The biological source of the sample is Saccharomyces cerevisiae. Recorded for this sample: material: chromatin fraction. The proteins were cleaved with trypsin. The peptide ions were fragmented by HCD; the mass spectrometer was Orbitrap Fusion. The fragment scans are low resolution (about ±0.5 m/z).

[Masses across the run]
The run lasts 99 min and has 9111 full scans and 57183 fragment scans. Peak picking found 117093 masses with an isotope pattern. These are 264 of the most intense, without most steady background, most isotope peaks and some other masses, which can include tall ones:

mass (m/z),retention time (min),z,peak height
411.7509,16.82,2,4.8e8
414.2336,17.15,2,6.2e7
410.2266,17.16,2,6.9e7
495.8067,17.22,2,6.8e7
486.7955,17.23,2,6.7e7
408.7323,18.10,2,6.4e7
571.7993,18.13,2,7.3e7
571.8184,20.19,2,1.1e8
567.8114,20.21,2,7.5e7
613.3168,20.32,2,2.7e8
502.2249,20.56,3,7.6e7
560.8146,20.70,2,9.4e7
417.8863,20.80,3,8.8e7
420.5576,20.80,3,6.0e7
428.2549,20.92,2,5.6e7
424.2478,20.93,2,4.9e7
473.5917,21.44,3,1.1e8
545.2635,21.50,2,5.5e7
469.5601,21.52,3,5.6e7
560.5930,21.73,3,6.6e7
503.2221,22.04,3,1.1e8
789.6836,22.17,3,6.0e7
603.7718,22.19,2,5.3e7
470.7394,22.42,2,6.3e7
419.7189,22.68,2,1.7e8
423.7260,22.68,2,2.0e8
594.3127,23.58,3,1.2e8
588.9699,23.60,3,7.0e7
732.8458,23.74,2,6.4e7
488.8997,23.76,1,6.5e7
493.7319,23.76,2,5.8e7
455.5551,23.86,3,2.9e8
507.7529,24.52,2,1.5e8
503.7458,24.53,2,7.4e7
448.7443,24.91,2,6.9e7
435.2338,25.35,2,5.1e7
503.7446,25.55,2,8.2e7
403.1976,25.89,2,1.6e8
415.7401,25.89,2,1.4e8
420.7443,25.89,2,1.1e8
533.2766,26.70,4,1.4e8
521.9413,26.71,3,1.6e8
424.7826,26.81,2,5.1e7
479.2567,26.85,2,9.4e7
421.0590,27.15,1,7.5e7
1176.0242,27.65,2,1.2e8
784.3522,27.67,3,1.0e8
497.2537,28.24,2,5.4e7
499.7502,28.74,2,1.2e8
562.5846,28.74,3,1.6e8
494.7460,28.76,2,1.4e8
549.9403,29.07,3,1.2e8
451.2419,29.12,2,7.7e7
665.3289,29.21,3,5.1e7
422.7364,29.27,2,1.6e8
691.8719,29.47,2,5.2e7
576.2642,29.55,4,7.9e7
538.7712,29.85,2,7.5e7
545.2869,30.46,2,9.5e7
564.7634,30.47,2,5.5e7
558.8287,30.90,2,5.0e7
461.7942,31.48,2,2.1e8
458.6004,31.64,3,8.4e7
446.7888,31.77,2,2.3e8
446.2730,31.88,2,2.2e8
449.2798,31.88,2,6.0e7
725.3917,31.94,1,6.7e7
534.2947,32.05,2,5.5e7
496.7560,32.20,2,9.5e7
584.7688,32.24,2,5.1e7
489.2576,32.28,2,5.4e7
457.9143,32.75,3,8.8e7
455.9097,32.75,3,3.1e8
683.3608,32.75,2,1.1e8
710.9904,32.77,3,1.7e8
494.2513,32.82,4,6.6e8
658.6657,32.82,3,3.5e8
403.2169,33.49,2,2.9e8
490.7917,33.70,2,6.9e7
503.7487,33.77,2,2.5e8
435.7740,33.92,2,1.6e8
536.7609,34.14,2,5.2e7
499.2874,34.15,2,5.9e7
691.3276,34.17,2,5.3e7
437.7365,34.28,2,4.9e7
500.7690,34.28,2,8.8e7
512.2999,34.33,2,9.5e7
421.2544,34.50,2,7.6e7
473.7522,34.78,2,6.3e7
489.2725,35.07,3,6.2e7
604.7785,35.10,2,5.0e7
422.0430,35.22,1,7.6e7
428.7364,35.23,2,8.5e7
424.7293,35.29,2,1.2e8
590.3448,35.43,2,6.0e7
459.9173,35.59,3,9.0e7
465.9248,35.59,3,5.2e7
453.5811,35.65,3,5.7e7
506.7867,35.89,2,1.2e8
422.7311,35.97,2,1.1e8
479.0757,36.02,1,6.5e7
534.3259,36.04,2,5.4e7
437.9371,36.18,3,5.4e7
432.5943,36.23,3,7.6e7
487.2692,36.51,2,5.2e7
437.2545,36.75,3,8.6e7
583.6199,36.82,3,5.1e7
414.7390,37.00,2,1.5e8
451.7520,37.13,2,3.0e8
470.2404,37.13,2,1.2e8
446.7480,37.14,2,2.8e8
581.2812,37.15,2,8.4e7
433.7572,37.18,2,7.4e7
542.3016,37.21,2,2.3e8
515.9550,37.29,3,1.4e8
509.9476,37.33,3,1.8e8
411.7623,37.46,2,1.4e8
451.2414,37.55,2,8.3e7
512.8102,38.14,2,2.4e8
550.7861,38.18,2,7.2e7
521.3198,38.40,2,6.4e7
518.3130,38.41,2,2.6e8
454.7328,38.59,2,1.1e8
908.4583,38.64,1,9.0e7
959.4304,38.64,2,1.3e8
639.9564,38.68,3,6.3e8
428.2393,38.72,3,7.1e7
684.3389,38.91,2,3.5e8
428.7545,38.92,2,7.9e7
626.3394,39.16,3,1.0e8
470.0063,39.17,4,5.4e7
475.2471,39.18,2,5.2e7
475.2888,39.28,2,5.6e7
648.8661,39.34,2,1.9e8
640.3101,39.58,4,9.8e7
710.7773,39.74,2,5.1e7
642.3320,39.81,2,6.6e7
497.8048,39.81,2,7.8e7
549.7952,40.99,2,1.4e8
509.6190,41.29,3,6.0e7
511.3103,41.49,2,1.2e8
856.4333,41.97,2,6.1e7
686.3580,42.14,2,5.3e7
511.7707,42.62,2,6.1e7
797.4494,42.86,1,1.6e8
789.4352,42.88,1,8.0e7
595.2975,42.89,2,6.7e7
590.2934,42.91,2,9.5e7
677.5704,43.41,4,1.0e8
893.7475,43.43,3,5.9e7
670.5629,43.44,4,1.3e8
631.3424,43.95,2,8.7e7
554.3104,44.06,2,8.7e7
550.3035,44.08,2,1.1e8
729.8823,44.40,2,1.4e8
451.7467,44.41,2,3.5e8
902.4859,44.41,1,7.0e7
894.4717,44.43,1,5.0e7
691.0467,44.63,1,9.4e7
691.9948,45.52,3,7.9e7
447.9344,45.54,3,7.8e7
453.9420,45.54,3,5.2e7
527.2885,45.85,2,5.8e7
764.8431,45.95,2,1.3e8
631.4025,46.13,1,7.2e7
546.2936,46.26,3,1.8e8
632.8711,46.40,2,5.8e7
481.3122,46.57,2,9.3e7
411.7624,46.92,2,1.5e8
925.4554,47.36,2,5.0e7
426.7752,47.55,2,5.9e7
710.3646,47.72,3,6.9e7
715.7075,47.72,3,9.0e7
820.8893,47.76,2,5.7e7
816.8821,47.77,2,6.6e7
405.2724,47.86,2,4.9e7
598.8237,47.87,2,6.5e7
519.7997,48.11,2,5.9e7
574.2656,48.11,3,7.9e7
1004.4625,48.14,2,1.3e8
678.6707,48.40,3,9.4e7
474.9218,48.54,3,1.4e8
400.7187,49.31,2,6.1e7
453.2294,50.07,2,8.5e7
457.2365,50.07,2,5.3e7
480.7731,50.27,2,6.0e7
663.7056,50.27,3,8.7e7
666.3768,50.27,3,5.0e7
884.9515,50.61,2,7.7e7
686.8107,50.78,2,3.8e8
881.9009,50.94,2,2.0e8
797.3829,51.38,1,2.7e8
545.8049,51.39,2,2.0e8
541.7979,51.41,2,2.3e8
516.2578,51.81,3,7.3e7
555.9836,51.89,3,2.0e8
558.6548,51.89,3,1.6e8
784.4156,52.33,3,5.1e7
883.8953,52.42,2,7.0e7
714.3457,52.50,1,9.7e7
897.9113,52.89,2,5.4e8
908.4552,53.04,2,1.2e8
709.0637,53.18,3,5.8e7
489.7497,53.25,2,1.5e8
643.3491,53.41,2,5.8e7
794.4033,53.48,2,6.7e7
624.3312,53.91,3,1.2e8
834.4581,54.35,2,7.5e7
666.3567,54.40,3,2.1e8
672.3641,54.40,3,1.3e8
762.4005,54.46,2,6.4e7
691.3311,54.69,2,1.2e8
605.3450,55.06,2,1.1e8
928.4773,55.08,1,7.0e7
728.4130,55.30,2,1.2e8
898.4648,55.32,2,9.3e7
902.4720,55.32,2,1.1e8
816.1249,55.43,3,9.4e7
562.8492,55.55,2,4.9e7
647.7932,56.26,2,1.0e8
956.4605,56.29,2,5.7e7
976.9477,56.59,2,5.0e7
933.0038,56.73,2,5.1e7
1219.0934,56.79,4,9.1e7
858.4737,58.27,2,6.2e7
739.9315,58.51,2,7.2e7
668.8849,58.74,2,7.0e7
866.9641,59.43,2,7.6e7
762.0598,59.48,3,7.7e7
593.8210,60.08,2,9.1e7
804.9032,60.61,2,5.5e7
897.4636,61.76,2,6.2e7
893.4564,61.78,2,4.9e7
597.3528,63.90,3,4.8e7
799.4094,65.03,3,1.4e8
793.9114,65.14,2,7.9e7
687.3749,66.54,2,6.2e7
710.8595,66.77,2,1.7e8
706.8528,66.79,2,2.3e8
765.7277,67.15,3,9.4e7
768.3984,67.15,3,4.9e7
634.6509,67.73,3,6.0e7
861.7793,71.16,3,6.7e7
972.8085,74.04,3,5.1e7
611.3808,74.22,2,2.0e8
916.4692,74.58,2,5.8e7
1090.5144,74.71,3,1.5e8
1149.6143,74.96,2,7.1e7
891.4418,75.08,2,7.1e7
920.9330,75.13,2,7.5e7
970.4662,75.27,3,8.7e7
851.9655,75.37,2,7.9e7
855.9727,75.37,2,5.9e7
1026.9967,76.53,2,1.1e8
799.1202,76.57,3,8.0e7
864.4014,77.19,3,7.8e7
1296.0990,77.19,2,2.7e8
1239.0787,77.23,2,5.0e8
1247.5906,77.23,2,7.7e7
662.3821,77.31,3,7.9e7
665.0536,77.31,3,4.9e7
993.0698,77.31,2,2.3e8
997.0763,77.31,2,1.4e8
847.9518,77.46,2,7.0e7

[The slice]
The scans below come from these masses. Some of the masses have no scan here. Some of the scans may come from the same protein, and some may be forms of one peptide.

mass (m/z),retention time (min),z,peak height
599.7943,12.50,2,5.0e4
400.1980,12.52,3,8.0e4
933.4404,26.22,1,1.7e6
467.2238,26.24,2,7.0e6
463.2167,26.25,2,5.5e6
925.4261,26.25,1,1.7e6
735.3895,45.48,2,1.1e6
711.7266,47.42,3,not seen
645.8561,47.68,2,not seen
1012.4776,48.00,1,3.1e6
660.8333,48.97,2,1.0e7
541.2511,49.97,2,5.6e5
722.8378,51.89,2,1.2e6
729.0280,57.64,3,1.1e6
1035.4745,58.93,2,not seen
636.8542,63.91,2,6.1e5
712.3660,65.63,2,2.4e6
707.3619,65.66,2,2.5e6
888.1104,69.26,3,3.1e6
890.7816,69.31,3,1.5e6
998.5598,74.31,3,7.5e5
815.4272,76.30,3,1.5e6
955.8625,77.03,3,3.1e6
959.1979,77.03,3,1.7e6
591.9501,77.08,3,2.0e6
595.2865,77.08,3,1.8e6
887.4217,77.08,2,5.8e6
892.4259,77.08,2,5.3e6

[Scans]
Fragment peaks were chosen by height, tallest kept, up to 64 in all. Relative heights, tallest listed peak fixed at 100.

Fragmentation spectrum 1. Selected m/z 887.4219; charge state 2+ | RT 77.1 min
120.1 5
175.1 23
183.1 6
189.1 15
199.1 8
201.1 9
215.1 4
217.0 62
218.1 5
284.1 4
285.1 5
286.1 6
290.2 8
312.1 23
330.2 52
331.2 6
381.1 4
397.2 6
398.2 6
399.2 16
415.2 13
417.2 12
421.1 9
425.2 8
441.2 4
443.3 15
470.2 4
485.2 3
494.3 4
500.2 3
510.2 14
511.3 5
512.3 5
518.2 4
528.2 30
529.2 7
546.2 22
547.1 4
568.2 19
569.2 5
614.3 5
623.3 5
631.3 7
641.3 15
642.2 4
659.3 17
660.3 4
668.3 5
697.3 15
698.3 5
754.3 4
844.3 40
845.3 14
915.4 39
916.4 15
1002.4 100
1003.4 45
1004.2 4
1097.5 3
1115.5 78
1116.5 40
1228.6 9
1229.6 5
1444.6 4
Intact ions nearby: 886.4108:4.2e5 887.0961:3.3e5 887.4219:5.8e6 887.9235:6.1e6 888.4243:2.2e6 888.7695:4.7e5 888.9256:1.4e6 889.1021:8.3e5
Proposed peptides:
#1 SELSEILSAFEFMDR, near certain
Annotation:
mz,ion
175.1,y1
290.2,y2
421.1,y3
568.2,y4
697.3,y5
844.3,y6
915.4,y7
1002.4,y8
1115.5,y9
1228.6,y10
1444.6,y12
217.0,b2
330.2,b3
417.2,b4
546.2,b5
659.3,b6
1097.5,y9-H2O
199.1,b2-H2O
312.1,b3-H2O
399.2,b4-H2O
528.2,b5-H2O
641.3,b6-H2O
754.3,b7-H2O
189.1,a2
518.2,a5
631.3,a6
120.1,imm(F)
547.1,b5 iso1
569.2,y4 iso1
642.2,b6-H2O iso1
660.3,b6 iso1
698.3,y5 iso1
845.3,y6 iso1
916.4,y7 iso1
1003.4,y8 iso1
1116.5,y9 iso1
1229.6,y10 iso1

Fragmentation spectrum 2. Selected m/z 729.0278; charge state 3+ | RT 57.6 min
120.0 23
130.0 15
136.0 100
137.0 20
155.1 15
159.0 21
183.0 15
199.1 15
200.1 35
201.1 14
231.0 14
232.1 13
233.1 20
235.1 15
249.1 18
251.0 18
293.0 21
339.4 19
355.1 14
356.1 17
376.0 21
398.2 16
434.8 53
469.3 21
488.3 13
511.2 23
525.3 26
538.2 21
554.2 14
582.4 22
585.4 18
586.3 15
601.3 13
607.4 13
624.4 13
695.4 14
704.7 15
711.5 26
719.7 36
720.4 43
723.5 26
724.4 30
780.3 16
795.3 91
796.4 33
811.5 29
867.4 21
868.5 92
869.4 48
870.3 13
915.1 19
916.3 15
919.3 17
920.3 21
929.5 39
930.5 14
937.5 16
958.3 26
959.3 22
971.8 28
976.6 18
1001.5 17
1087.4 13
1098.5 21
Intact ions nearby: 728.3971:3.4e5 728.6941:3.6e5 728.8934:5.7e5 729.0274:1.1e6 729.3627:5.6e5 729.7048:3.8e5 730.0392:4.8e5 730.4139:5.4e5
Proposed peptides:
#1 HIDTAWAYETEPFVGEAIK(+8), near certain
Annotation:
mz,ion
155.1,y1
339.4,y3
525.3,y5
624.4,y6
868.5,y8
434.8,y8 2+
1098.5,y10
251.0,b2
538.2,b5
724.4,b6
795.3,b7
398.2,b7 2+
958.3,b8
1087.4,b9
233.1,b2-H2O
120.0,imm(F)
136.0,imm(Y)
159.0,imm(W)
796.4,b7 iso1
869.4,y8 iso1

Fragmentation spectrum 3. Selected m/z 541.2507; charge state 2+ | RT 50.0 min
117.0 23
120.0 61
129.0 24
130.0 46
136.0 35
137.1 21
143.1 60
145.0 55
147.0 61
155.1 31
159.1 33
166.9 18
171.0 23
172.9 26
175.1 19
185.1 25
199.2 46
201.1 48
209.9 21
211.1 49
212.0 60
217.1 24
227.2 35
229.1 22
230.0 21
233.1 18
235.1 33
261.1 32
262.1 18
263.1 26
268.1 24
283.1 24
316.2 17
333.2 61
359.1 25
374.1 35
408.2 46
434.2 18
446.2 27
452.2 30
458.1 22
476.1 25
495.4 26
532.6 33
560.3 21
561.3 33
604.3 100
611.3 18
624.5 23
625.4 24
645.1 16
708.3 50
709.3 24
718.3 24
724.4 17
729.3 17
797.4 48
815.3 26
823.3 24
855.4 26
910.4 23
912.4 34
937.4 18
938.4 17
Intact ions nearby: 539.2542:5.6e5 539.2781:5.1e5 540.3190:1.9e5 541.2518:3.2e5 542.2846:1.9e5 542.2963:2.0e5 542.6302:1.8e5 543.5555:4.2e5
Proposed peptides:
#1 SGNDFDLWK, near certain
Annotation:
mz,ion
147.0,y1
333.2,y2
446.2,y3
561.3,y4
708.3,y5
823.3,y6
937.4,y7
145.0,b2
374.1,b4
129.0,y1-H2O
117.0,a2
532.6,p-H2O 2+
120.0,imm(F)
159.1,imm(W)
709.3,y5 iso1

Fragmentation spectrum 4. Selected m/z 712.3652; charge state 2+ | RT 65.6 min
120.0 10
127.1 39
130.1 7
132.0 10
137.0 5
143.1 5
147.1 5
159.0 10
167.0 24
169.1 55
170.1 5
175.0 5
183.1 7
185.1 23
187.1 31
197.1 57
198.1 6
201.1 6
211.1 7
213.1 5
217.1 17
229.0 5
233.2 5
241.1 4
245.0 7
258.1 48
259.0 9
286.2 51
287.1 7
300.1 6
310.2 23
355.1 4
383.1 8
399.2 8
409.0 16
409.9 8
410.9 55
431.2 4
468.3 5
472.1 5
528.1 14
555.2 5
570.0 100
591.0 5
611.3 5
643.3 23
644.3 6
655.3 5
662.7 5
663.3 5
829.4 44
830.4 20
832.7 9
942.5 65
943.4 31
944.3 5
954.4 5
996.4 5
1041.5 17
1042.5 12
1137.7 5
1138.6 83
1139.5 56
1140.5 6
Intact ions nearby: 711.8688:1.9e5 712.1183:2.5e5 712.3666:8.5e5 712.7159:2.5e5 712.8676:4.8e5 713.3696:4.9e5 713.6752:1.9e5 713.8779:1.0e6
Proposed peptides:
#1 VWPVLWDEVDR(+10), near certain
Annotation:
mz,ion
185.1,y1
300.1,y2
399.2,y3
528.1,y4
643.3,y5
829.4,y6
942.5,y7
1041.5,y8
1138.6,y9
570.0,y9 2+
286.2,b2
383.1,b3
167.0,y1-H2O
258.1,a2
355.1,a3
159.0,imm(W)
644.3,y5 iso1
830.4,y6 iso1
943.4,y7 iso1
1042.5,y8 iso1
1139.5,y9 iso1

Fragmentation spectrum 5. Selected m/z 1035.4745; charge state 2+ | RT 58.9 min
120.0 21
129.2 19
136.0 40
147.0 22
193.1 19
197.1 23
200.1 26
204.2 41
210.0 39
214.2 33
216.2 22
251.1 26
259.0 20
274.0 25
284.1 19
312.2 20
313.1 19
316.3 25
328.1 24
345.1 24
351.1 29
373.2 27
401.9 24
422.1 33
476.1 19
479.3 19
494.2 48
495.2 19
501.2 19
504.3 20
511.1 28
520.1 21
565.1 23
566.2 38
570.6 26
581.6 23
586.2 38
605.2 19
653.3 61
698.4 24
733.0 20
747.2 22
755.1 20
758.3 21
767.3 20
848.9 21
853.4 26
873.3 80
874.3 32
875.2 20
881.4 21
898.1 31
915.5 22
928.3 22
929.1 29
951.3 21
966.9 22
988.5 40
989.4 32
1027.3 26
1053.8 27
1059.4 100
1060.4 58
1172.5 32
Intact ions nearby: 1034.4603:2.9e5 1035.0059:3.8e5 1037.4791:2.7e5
Proposed peptides:
#1 GYSDAQYLLADGYSSGAFGK, near certain
Annotation:
mz,ion
147.0,y1
204.2,y2
351.1,y3
422.1,y4
479.3,y5
566.2,y6
653.3,y7
873.3,y9
988.5,y10
1059.4,y11
1172.5,y12
494.2,b5
476.1,b5-H2O
605.2,b6-NH3
767.3,b7-H2O
881.4,b8-NH3
193.1,a2
120.0,imm(F)
136.0,imm(Y)
495.2,b5 iso1
874.3,y9 iso1
1060.4,y11 iso1

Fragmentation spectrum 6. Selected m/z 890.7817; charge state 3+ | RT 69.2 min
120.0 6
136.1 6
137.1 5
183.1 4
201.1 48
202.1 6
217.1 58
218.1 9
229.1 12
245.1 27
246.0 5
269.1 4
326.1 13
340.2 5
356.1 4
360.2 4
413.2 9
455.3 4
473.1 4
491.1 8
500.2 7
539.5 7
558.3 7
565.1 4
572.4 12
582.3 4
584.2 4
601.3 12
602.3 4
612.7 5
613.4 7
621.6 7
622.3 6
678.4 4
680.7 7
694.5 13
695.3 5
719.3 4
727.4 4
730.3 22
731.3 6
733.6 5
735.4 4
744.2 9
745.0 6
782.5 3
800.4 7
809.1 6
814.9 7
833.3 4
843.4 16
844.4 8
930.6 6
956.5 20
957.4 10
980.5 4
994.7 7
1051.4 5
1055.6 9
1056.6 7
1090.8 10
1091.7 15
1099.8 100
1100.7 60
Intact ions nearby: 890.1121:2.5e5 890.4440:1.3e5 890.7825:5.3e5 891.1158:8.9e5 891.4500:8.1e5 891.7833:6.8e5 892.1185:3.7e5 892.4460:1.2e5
Proposed peptides:
#1 DLPFPLENQHNFYVLIETSGSNK(+8), near certain
Annotation:
mz,ion
269.1,y2
356.1,y3
413.2,y4
500.2,y5
601.3,y6
730.3,y7
843.4,y8
956.5,y9
1055.6,y10
994.7,y17 2+
1099.8,y19 2+
229.1,b2
326.1,b3
473.1,b4
584.2,y6-NH3
455.3,b4-H2O
201.1,a2
120.0,imm(F)
136.1,imm(Y)
602.3,y6 iso1
731.3,y7 iso1
844.4,y8 iso1
957.4,y9 iso1

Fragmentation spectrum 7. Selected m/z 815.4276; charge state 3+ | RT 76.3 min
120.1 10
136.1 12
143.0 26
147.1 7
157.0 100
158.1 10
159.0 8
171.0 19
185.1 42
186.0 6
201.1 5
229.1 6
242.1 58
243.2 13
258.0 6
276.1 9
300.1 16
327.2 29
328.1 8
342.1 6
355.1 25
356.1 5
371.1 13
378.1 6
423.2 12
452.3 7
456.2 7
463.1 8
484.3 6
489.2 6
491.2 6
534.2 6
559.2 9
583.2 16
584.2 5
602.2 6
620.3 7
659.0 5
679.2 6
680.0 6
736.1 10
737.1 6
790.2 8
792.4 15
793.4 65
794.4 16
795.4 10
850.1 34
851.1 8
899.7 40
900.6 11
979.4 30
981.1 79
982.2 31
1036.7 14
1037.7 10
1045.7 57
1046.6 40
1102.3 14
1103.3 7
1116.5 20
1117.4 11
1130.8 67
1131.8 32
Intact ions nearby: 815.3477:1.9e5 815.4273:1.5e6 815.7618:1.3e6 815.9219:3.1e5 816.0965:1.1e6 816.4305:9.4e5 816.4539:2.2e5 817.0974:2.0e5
Proposed peptides:
#1 ALGLEYVDLLLQHWPLC(cam)FEK, near certain
Annotation:
mz,ion
147.1,y1
276.1,y2
423.2,y3
583.2,y4
793.4,y6
979.4,y7
1116.5,y8
559.2,y8 2+
736.1,y11 2+
792.4,y12 2+
850.1,y13 2+
899.7,y14 2+
981.1,y15 2+
1045.7,y16 2+
1102.3,y17 2+
1130.8,y18 2+
185.1,b2
242.1,b3
355.1,b4
484.3,b5
258.0,y2-H2O
1036.7,y16-H2O 2+
157.0,a2
327.2,a4
456.2,a5
120.1,imm(F)
136.1,imm(Y)
356.1,b4 iso1
584.2,y4 iso1
794.4,y6 iso1
1117.4,y8 iso1

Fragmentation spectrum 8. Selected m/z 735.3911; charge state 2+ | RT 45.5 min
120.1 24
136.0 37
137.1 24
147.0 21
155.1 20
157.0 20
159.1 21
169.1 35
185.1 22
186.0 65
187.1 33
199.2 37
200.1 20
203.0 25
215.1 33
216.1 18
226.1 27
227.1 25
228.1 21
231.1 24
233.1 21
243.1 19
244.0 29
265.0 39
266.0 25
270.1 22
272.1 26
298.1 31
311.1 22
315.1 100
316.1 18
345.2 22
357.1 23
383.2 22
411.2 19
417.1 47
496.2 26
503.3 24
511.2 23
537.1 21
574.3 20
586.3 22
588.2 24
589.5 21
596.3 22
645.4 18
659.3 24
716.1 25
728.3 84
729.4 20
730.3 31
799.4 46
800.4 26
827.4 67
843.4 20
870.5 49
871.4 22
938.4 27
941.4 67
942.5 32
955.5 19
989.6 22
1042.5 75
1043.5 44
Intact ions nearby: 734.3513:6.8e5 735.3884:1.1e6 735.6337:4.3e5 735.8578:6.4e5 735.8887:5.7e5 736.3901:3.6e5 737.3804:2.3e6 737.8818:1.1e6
Proposed peptides:
#1 ANELTAAAPYELAK(+8), near certain
Annotation:
mz,ion
155.1,y1
226.1,y2
728.3,y6
799.4,y7
870.5,y8
941.4,y9
1042.5,y10
186.0,b2
315.1,b3
169.1,b2-NH3
298.1,b3-NH3
411.2,b4-NH3
511.2,b5-H2O
136.0,imm(Y)
729.4,y6 iso1
800.4,y7 iso1
871.4,y8 iso1
942.5,y9 iso1
1043.5,y10 iso1

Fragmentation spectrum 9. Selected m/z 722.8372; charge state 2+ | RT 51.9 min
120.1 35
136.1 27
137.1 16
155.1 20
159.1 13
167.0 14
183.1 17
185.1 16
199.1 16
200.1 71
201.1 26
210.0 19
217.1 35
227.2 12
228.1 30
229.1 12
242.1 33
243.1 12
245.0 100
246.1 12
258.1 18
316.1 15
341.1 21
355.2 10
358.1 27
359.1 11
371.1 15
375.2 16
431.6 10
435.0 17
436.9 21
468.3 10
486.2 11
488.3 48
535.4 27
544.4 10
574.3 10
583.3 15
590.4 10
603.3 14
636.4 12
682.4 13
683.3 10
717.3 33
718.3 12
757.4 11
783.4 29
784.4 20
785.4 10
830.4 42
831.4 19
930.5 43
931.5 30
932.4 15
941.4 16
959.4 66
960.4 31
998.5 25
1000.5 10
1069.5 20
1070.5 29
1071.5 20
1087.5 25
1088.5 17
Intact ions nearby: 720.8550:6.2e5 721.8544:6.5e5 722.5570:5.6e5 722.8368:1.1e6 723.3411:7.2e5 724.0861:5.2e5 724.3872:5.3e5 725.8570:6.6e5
Proposed peptides:
#1 DELQELNDFGEK(+8), near certain
Annotation:
mz,ion
155.1,y1
341.1,y3
488.3,y4
603.3,y5
717.3,y6
830.4,y7
959.4,y8
1087.5,y9
544.4,y9 2+
245.0,b2
358.1,b3
486.2,b4
941.4,y8-H2O
1069.5,y9-H2O
1070.5,y9-NH3
217.1,a2
120.1,imm(F)
718.3,y6 iso1
831.4,y7 iso1
960.4,y8 iso1
1071.5,y9-NH3 iso1
1088.5,y9 iso1

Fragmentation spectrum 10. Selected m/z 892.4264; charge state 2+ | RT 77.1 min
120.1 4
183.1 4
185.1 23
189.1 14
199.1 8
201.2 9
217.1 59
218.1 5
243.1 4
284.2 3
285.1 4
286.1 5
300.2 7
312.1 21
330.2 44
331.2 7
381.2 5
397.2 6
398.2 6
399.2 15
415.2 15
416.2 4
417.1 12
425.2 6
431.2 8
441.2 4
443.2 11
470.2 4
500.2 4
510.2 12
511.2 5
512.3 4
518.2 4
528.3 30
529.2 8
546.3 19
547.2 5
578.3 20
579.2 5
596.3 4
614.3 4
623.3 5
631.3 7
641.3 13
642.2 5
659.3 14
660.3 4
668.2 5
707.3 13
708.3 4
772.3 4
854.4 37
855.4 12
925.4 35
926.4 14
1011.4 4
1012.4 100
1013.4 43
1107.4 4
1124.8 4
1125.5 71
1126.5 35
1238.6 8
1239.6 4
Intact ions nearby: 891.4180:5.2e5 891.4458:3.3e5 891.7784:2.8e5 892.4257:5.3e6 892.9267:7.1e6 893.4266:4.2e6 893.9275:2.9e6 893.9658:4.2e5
Against scan 1, the neutral mass is about 10.01 Da heavier. Recurring here: scan 1's b2, b3, b4, b5 and b6. Shifted by that mass: that scan's y1 to 185.1, y2 to 300.2, y3 to 431.2, y4 to 578.3, y5 to 707.3.
Proposed peptides:
#1 SELSEILSAFEFMDR(+10), near certain
Annotation:
mz,ion
185.1,y1
300.2,y2
431.2,y3
578.3,y4
707.3,y5
854.4,y6
925.4,y7
1012.4,y8
1125.5,y9
1238.6,y10
217.1,b2
330.2,b3
417.1,b4
546.3,b5
659.3,b6
772.3,b7
1107.4,y9-H2O
199.1,b2-H2O
312.1,b3-H2O
399.2,b4-H2O
528.3,b5-H2O
641.3,b6-H2O
189.1,a2
518.2,a5
631.3,a6
120.1,imm(F)
529.2,b5-H2O iso1
547.2,b5 iso1
579.2,y4 iso1
642.2,b6-H2O iso1
660.3,b6 iso1
708.3,y5 iso1
855.4,y6 iso1
926.4,y7 iso1
1013.4,y8 iso1
1126.5,y9 iso1
1239.6,y10 iso1

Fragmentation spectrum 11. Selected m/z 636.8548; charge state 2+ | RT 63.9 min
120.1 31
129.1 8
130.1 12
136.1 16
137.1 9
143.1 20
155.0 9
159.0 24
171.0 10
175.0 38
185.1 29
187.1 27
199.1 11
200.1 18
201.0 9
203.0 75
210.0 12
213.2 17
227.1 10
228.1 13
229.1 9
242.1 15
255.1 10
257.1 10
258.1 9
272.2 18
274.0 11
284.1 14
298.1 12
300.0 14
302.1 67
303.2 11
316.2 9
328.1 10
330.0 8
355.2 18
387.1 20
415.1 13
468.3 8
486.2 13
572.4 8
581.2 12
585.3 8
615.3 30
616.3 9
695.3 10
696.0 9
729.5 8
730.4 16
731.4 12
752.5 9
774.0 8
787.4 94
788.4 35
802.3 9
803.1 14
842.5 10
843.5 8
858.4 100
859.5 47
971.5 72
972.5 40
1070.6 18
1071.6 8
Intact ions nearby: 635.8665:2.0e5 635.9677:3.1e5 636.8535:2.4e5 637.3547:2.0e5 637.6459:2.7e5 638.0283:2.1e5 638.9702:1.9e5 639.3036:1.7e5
Proposed peptides:
#1 MAVLAGDFLLGR(+10), near certain
Annotation:
mz,ion
242.1,y2
355.2,y3
615.3,y5
730.4,y6
787.4,y7
858.4,y8
971.5,y9
1070.6,y10
203.0,b2
302.1,b3
415.1,b4
486.2,b5
284.1,b3-H2O
175.0,a2
387.1,a4
185.1,y1 or b2-H2O
120.1,imm(F)
616.3,y5 iso1
788.4,y7 iso1
859.5,y8 iso1
972.5,y9 iso1
1071.6,y10 iso1

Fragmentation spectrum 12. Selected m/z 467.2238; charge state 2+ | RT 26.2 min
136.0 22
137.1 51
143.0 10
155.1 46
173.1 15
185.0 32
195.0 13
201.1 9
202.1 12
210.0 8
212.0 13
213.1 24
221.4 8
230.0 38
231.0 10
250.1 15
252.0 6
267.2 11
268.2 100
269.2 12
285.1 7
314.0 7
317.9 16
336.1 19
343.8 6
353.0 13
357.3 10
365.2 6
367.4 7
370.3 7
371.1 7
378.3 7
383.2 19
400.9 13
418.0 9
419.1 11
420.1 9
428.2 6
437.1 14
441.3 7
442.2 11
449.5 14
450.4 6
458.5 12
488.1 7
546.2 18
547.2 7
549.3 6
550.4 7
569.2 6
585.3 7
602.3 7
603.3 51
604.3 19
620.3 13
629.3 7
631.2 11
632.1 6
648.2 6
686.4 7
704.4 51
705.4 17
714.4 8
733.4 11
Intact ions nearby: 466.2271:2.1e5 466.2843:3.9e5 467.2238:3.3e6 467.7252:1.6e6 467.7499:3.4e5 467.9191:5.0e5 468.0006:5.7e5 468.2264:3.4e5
Proposed peptides:
#1 DNTGYDLK(+8), near certain
Annotation:
mz,ion
155.1,y1
268.2,y2
383.2,y3
546.2,y4
603.3,y5
704.4,y6
230.0,b2
137.1,y1-H2O
250.1,y2-H2O
365.2,y3-H2O
585.3,y5-H2O
686.4,y6-H2O
212.0,b2-H2O
213.1,b2-NH3
314.0,b3-NH3
371.1,b4-NH3
648.2,b6-H2O
202.1,a2
458.5,p-H2O 2+
136.0,imm(Y)
547.2,y4 iso1
604.3,y5 iso1
705.4,y6 iso1

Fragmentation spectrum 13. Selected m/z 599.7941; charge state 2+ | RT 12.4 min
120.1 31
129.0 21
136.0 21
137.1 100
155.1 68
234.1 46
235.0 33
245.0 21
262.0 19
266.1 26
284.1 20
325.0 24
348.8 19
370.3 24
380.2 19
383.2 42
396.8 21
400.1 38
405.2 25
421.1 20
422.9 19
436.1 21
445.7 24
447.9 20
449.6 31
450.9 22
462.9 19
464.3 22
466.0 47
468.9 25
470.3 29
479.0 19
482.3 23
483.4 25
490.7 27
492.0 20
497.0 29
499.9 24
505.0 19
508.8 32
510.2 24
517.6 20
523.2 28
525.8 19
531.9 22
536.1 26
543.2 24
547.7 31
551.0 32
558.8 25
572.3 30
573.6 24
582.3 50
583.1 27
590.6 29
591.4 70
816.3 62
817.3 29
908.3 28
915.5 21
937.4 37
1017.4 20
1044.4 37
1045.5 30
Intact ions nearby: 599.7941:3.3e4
Proposed peptides:
#1 NFSER(+10)GDVEK(+8), near certain
Annotation:
mz,ion
155.1,y1
284.1,y2
383.2,y3
937.4,y8
262.0,b2
816.3,b7
915.5,b8
1044.4,b9
137.1,y1-H2O
266.1,y2-H2O
245.0,b2-NH3
234.1,a2
120.1,imm(F)
817.3,b7 iso1
1045.5,b9 iso1

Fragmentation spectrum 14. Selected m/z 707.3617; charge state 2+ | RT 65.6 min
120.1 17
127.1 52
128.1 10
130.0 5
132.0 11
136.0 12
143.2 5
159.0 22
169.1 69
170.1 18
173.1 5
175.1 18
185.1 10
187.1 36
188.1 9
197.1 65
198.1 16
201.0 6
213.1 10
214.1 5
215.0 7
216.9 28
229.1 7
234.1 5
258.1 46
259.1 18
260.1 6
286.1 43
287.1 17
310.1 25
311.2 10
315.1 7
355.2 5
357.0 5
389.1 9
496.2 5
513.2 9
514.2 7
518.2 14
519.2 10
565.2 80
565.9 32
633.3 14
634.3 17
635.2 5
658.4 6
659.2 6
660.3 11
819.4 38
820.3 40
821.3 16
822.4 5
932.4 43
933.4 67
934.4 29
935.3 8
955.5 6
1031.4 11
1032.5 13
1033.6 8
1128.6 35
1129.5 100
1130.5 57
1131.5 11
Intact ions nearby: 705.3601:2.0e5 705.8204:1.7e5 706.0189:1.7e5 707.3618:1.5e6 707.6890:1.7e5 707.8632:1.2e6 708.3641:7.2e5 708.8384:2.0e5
Compared with scan 4, this peptide measures about 10.01 Da lighter. Recurring here: scan 4's b2. Moved by the same mass: scan 4's y1 to 175.1, y3 to 389.1, y4 to 518.2, y5 to 633.3, y6 to 819.4.
Proposed peptides:
#1 VWPVLWDEVDR, near certain
Annotation:
mz,ion
175.1,y1
389.1,y3
518.2,y4
633.3,y5
819.4,y6
932.4,y7
1031.4,y8
1128.6,y9
565.2,y9 2+
286.1,b2
258.1,a2
355.2,a3
159.0,imm(W)

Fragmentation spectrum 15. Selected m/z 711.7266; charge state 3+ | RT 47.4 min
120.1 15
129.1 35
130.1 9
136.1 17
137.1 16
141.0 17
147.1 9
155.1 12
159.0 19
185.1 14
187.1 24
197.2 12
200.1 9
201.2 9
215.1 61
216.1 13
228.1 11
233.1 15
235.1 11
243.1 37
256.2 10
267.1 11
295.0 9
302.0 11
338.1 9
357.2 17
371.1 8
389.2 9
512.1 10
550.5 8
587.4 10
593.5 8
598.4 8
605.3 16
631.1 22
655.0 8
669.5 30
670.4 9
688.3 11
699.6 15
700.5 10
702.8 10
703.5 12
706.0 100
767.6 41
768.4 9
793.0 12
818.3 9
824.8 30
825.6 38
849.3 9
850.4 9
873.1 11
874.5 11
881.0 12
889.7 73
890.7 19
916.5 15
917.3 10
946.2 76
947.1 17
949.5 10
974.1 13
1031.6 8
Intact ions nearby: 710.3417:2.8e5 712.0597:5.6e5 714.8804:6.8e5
Proposed peptides:
#1 ELLEDGSIK(+8)R(+10)EDLFITTK(+8), near certain
Annotation:
mz,ion
155.1,y1
256.2,y2
129.1,y2 2+
357.2,y3
767.6,y13 2+
889.7,y15 2+
946.2,y16 2+
243.1,b2
338.1,b3-H2O
215.1,a2
706.0,p-H2O 3+
120.1,imm(F)

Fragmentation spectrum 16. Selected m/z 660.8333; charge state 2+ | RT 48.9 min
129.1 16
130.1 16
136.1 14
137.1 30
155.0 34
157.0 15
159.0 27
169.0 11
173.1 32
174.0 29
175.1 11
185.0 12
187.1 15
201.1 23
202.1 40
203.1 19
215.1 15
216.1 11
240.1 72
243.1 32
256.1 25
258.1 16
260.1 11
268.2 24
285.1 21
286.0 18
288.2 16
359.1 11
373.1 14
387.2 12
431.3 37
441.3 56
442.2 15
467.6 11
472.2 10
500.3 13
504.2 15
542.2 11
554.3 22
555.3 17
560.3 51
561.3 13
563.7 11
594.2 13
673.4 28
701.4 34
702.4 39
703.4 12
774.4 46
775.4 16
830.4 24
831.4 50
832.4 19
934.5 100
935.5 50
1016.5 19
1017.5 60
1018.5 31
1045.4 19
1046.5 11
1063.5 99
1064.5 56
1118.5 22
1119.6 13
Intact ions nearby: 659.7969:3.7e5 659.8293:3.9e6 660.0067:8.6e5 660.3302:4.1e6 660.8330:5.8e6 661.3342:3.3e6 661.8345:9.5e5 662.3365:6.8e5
Proposed peptides:
#1 GSIEC(cam)TIEYLK(+8), near certain
Annotation:
mz,ion
155.0,y1
268.2,y2
431.3,y3
560.3,y4
673.4,y5
774.4,y6
934.5,y7
1063.5,y8
258.1,b3
387.2,b4
137.1,y1-H2O
1045.4,y8-H2O
240.1,b3-H2O
359.1,a4
136.1,imm(Y)
561.3,y4 iso1
775.4,y6 iso1
935.5,y7 iso1
1064.5,y8 iso1

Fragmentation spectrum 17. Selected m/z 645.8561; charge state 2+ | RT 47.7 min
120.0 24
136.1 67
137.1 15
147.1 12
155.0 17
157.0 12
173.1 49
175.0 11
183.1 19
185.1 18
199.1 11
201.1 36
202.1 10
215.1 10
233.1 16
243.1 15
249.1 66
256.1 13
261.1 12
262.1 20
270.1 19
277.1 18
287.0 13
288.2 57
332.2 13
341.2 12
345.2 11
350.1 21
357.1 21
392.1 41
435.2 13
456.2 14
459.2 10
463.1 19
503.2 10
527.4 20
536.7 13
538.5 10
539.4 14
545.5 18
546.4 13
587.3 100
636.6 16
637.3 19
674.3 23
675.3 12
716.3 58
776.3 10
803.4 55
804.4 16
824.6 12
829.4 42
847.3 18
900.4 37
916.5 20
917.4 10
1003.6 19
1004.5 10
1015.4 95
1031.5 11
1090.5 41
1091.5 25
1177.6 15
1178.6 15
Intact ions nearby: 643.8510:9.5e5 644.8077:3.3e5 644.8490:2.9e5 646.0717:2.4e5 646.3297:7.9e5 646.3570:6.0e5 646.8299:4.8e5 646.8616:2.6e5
Proposed peptides:
#1 ISSSIEFASLTK(+8), near certain
Annotation:
mz,ion
155.0,y1
256.1,y2
456.2,y4
527.4,y5
674.3,y6
803.4,y7
916.5,y8
1003.6,y9
1090.5,y10
1177.6,y11
201.1,b2
288.2,b3
183.1,b2-H2O
270.1,b3-H2O
357.1,b4-H2O
173.1,a2
120.0,imm(F)
675.3,y6 iso1
804.4,y7 iso1
917.4,y8 iso1
1004.5,y9 iso1
1091.5,y10 iso1

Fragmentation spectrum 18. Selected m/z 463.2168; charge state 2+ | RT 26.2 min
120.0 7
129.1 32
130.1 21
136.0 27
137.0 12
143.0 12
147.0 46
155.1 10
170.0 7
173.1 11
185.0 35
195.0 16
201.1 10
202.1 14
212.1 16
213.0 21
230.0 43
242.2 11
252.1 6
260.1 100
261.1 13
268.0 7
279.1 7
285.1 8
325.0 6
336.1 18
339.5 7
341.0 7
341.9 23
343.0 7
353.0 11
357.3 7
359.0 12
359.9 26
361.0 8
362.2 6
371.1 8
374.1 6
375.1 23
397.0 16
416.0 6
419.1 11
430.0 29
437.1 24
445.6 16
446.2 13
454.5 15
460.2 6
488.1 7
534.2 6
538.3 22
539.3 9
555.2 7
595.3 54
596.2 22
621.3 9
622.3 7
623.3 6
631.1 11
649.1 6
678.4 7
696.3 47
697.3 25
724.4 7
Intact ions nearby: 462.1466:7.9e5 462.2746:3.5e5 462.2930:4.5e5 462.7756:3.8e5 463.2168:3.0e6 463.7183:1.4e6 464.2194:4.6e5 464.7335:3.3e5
Compared with scan 12, this peptide measures about 8.01 Da lighter. The peaks in common include scan 12's b2. Moved by the same mass: that scan's y1 to 147.0, y2 to 260.1, y3 to 375.1, y4 to 538.3, y5 to 595.3.
Proposed peptides:
#1 DNTGYDLK, near certain
Annotation:
mz,ion
147.0,y1
260.1,y2
375.1,y3
538.3,y4
595.3,y5
696.3,y6
230.0,b2
129.1,y1-H2O
242.2,y2-H2O
678.4,y6-H2O
212.1,b2-H2O
213.0,b2-NH3
371.1,b4-NH3
534.2,b5-NH3
649.1,b6-NH3
202.1,a2
136.0,imm(Y)
539.3,y4 iso1
596.2,y5 iso1
697.3,y6 iso1

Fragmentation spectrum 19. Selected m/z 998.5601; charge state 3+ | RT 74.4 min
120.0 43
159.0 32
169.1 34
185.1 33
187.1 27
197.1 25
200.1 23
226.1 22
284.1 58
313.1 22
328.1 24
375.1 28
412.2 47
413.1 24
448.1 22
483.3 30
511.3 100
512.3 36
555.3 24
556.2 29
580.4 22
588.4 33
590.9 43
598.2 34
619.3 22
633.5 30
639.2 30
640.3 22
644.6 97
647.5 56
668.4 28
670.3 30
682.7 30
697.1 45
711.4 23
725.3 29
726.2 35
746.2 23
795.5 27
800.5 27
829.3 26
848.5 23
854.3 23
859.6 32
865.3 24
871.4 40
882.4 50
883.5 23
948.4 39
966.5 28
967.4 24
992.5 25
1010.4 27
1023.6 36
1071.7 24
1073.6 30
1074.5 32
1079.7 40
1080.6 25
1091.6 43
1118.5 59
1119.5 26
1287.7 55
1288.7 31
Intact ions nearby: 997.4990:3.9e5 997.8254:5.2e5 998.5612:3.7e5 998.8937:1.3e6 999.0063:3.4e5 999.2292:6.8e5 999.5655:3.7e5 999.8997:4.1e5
Proposed peptides:
#1 KLAVVPQGGNTDLVGASVPVFDEIVLSLR, very likely
Annotation:
mz,ion
375.1,y3
829.3,y7
1091.6,y9
1287.7,y11
644.6,y11 2+
313.1,b3
412.2,b4
511.3,b5
590.9,b12 2+
647.5,b13 2+
697.1,b14 2+
725.3,b15 2+
854.3,b18 2+
795.5,b17-H2O 2+
580.4,a6
992.5,p-H2O 3+
120.0,imm(F)
512.3,b5 iso1
1288.7,y11 iso1

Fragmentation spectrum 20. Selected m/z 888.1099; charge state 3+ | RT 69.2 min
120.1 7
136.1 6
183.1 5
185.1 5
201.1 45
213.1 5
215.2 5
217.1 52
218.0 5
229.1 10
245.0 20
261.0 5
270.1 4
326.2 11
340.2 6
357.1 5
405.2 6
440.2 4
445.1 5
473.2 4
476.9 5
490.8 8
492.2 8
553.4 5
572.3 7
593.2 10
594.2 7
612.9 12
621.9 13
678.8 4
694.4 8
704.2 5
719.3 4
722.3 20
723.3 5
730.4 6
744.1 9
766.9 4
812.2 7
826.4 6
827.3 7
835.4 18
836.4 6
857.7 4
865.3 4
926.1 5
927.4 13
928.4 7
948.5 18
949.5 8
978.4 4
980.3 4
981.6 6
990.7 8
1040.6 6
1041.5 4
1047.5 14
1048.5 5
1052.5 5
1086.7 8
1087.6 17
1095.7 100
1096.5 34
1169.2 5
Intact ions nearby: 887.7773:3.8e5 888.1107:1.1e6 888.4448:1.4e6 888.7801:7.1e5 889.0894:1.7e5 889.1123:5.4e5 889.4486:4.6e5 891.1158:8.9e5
Compared with scan 6, this peptide measures about 8.02 Da lighter. Recurring here: that scan's b2, b3 and b4. Moved by the same mass: scan 6's y4 to 405.2, y5 to 492.2, y6 to 593.2, y7 to 722.3, y8 to 835.4.
Proposed peptides:
#1 DLPFPLENQHNFYVLIETSGSNK, near certain
Annotation:
mz,ion
405.2,y4
492.2,y5
593.2,y6
722.3,y7
835.4,y8
948.5,y9
1047.5,y10
926.1,y16 2+
1095.7,y19 2+
1169.2,y20 2+
229.1,b2
326.2,b3
473.2,b4
201.1,a2
120.1,imm(F)
136.1,imm(Y)
723.3,y7 iso1
836.4,y8 iso1
949.5,y9 iso1
1048.5,y10 iso1

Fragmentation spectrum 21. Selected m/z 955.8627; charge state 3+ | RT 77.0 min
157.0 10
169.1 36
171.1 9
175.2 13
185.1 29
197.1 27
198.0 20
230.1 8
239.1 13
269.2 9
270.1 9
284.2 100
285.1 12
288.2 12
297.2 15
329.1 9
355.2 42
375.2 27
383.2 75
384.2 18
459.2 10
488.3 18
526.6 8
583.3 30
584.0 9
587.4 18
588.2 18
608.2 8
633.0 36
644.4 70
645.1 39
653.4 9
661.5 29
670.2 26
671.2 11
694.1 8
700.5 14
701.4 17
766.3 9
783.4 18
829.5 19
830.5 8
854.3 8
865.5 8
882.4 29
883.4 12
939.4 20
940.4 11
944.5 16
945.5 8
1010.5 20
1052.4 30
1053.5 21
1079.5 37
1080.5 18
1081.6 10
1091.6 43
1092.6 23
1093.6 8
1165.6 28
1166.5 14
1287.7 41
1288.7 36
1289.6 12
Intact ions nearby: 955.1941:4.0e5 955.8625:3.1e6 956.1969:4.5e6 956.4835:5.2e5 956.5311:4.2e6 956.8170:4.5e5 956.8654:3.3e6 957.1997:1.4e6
Against scan 19, this peptide measures about 128.09 Da lighter. Shared peaks include scan 19's y3, y7, y9, y11 and y11 2+. Moved by the same mass, divided by the ion's charge: scan 19's b3 to 185.1 (b2 here), b4 to 284.2 (b3 here), b5 to 383.2 (b4 here), b14 2+ to 633.0 (b13 2+ here), b15 2+ to 661.5 (b14 2+ here).
Proposed peptides:
#1 LAVVPQGGNTDLVGASVPVFDEIVLSLR, near certain
Annotation:
mz,ion
175.2,y1
288.2,y2
375.2,y3
488.3,y4
587.4,y5
700.5,y6
829.5,y7
944.5,y8
1091.6,y9
1287.7,y11
644.4,y11 2+
694.1,y12 2+
185.1,b2
284.2,b3
383.2,b4
608.2,b6
1052.4,b11
1165.6,b12
633.0,b13 2+
661.5,b14 2+
270.1,y2-H2O
355.2,a4
157.0,y1-H2O or a2
384.2,b4 iso1
830.5,y7 iso1
945.5,y8 iso1
1053.5,b11 iso1
1092.6,y9 iso1
1166.5,b12 iso1
1288.7,y11 iso1

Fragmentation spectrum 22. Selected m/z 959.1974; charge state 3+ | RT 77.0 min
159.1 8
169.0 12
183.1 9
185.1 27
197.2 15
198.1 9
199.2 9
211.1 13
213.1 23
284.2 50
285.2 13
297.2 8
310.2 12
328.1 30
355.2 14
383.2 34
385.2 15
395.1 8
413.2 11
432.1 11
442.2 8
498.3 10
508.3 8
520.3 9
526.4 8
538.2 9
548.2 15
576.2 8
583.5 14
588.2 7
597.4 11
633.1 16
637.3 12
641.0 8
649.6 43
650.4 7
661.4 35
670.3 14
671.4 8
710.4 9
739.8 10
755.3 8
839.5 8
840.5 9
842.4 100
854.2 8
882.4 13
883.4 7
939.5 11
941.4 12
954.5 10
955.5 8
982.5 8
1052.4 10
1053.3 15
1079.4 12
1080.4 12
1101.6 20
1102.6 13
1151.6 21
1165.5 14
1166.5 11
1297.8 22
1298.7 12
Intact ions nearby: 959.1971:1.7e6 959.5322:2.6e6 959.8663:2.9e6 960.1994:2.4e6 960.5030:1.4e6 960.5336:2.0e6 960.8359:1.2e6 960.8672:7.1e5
Relative to scan 21, this peptide measures about 10.00 Da heavier. Recurring here: that scan's b3, b4, b11, b12 and b14 2+. Moved by the same mass: scan 21's y3 to 385.2, y4 to 498.3, y5 to 597.4, y6 to 710.4, y7 to 839.5.
Proposed peptides:
#1 LAVVPQGGNTDLVGASVPVFDEIVLSLR(+10), very likely
Annotation:
mz,ion
385.2,y3
498.3,y4
597.4,y5
710.4,y6
839.5,y7
954.5,y8
1101.6,y9
1297.8,y11
649.6,y11 2+
284.2,b3
383.2,b4
1052.4,b11
1165.5,b12
583.5,b12 2+
661.4,b14 2+
355.2,a4
185.1,y1 or b2
955.5,y8 iso1
1102.6,y9 iso1
1166.5,b12 iso1
1298.7,y11 iso1

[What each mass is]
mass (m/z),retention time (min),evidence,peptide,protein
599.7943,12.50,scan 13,NFSER(+10)GDVEK(+8),COQ1
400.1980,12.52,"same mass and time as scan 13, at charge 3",NFSER(+10)GDVEK(+8),COQ1
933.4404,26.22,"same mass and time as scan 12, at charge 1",DNTGYDLK(+8),DLD3 (or a close relative)
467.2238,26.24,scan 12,DNTGYDLK(+8),DLD3 (or a close relative)
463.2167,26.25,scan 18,DNTGYDLK,DLD3 (or a close relative)
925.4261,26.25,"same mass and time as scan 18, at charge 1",DNTGYDLK,DLD3 (or a close relative)
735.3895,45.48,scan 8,ANELTAAAPYELAK(+8),SKT5
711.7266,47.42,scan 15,ELLEDGSIK(+8)R(+10)EDLFITTK(+8),ARA1
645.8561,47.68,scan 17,ISSSIEFASLTK(+8),ARA1
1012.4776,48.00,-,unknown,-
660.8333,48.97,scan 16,GSIEC(cam)TIEYLK(+8),DLD3
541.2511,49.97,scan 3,SGNDFDLWK,RIX1
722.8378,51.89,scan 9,DELQELNDFGEK(+8),ARA1
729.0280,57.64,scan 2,HIDTAWAYETEPFVGEAIK(+8),ARA1
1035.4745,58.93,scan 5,GYSDAQYLLADGYSSGAFGK,SKT5
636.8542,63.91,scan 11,MAVLAGDFLLGR(+10),COQ1
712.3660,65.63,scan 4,VWPVLWDEVDR(+10),ARA1
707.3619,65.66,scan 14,VWPVLWDEVDR,ARA1
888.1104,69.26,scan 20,DLPFPLENQHNFYVLIETSGSNK,DLD3
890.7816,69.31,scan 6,DLPFPLENQHNFYVLIETSGSNK(+8),DLD3
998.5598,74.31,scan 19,KLAVVPQGGNTDLVGASVPVFDEIVLSLR,DLD3
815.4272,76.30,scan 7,ALGLEYVDLLLQHWPLC(cam)FEK,ARA1
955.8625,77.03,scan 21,LAVVPQGGNTDLVGASVPVFDEIVLSLR,DLD3
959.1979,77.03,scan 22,LAVVPQGGNTDLVGASVPVFDEIVLSLR(+10),DLD3
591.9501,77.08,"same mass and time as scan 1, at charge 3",SELSEILSAFEFMDR,DLD3
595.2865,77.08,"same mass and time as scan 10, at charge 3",SELSEILSAFEFMDR(+10),DLD3
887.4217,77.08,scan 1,SELSEILSAFEFMDR,DLD3
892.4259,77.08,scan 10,SELSEILSAFEFMDR(+10),DLD3

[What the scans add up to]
- Scans 1, 6, 10, 12, 16, 18, 19, 20, 21 and 22: 6 peptides of D-2-hydroxyglutarate--pyruvate transhydrogenase DLD3 (DLD3, P39976). These scans cover residues 91-119, 213-220 and 269-317 of its 496 residues. 1 of the peptides could also come from a close relative.
- Scans 2, 4, 7, 9, 14, 15 and 17: 6 peptides of D-arabinose dehydrogenase [NAD(P)+] heavy chain (ARA1, P38115). These scans cover residues 64-111, 119-138 and 292-315 of its 344 residues.
- Scans 5 and 8: 2 peptides of Chitin synthase regulator SKT5 (SKT5, P34226). These scans cover residues 269-288 and 381-394 of its 696 residues.
- Scans 11 and 13: 2 peptides of Hexaprenyl pyrophosphate synthase, mitochondrial (COQ1, P18900). These scans cover residues 216-227 and 410-419 of its 473 residues.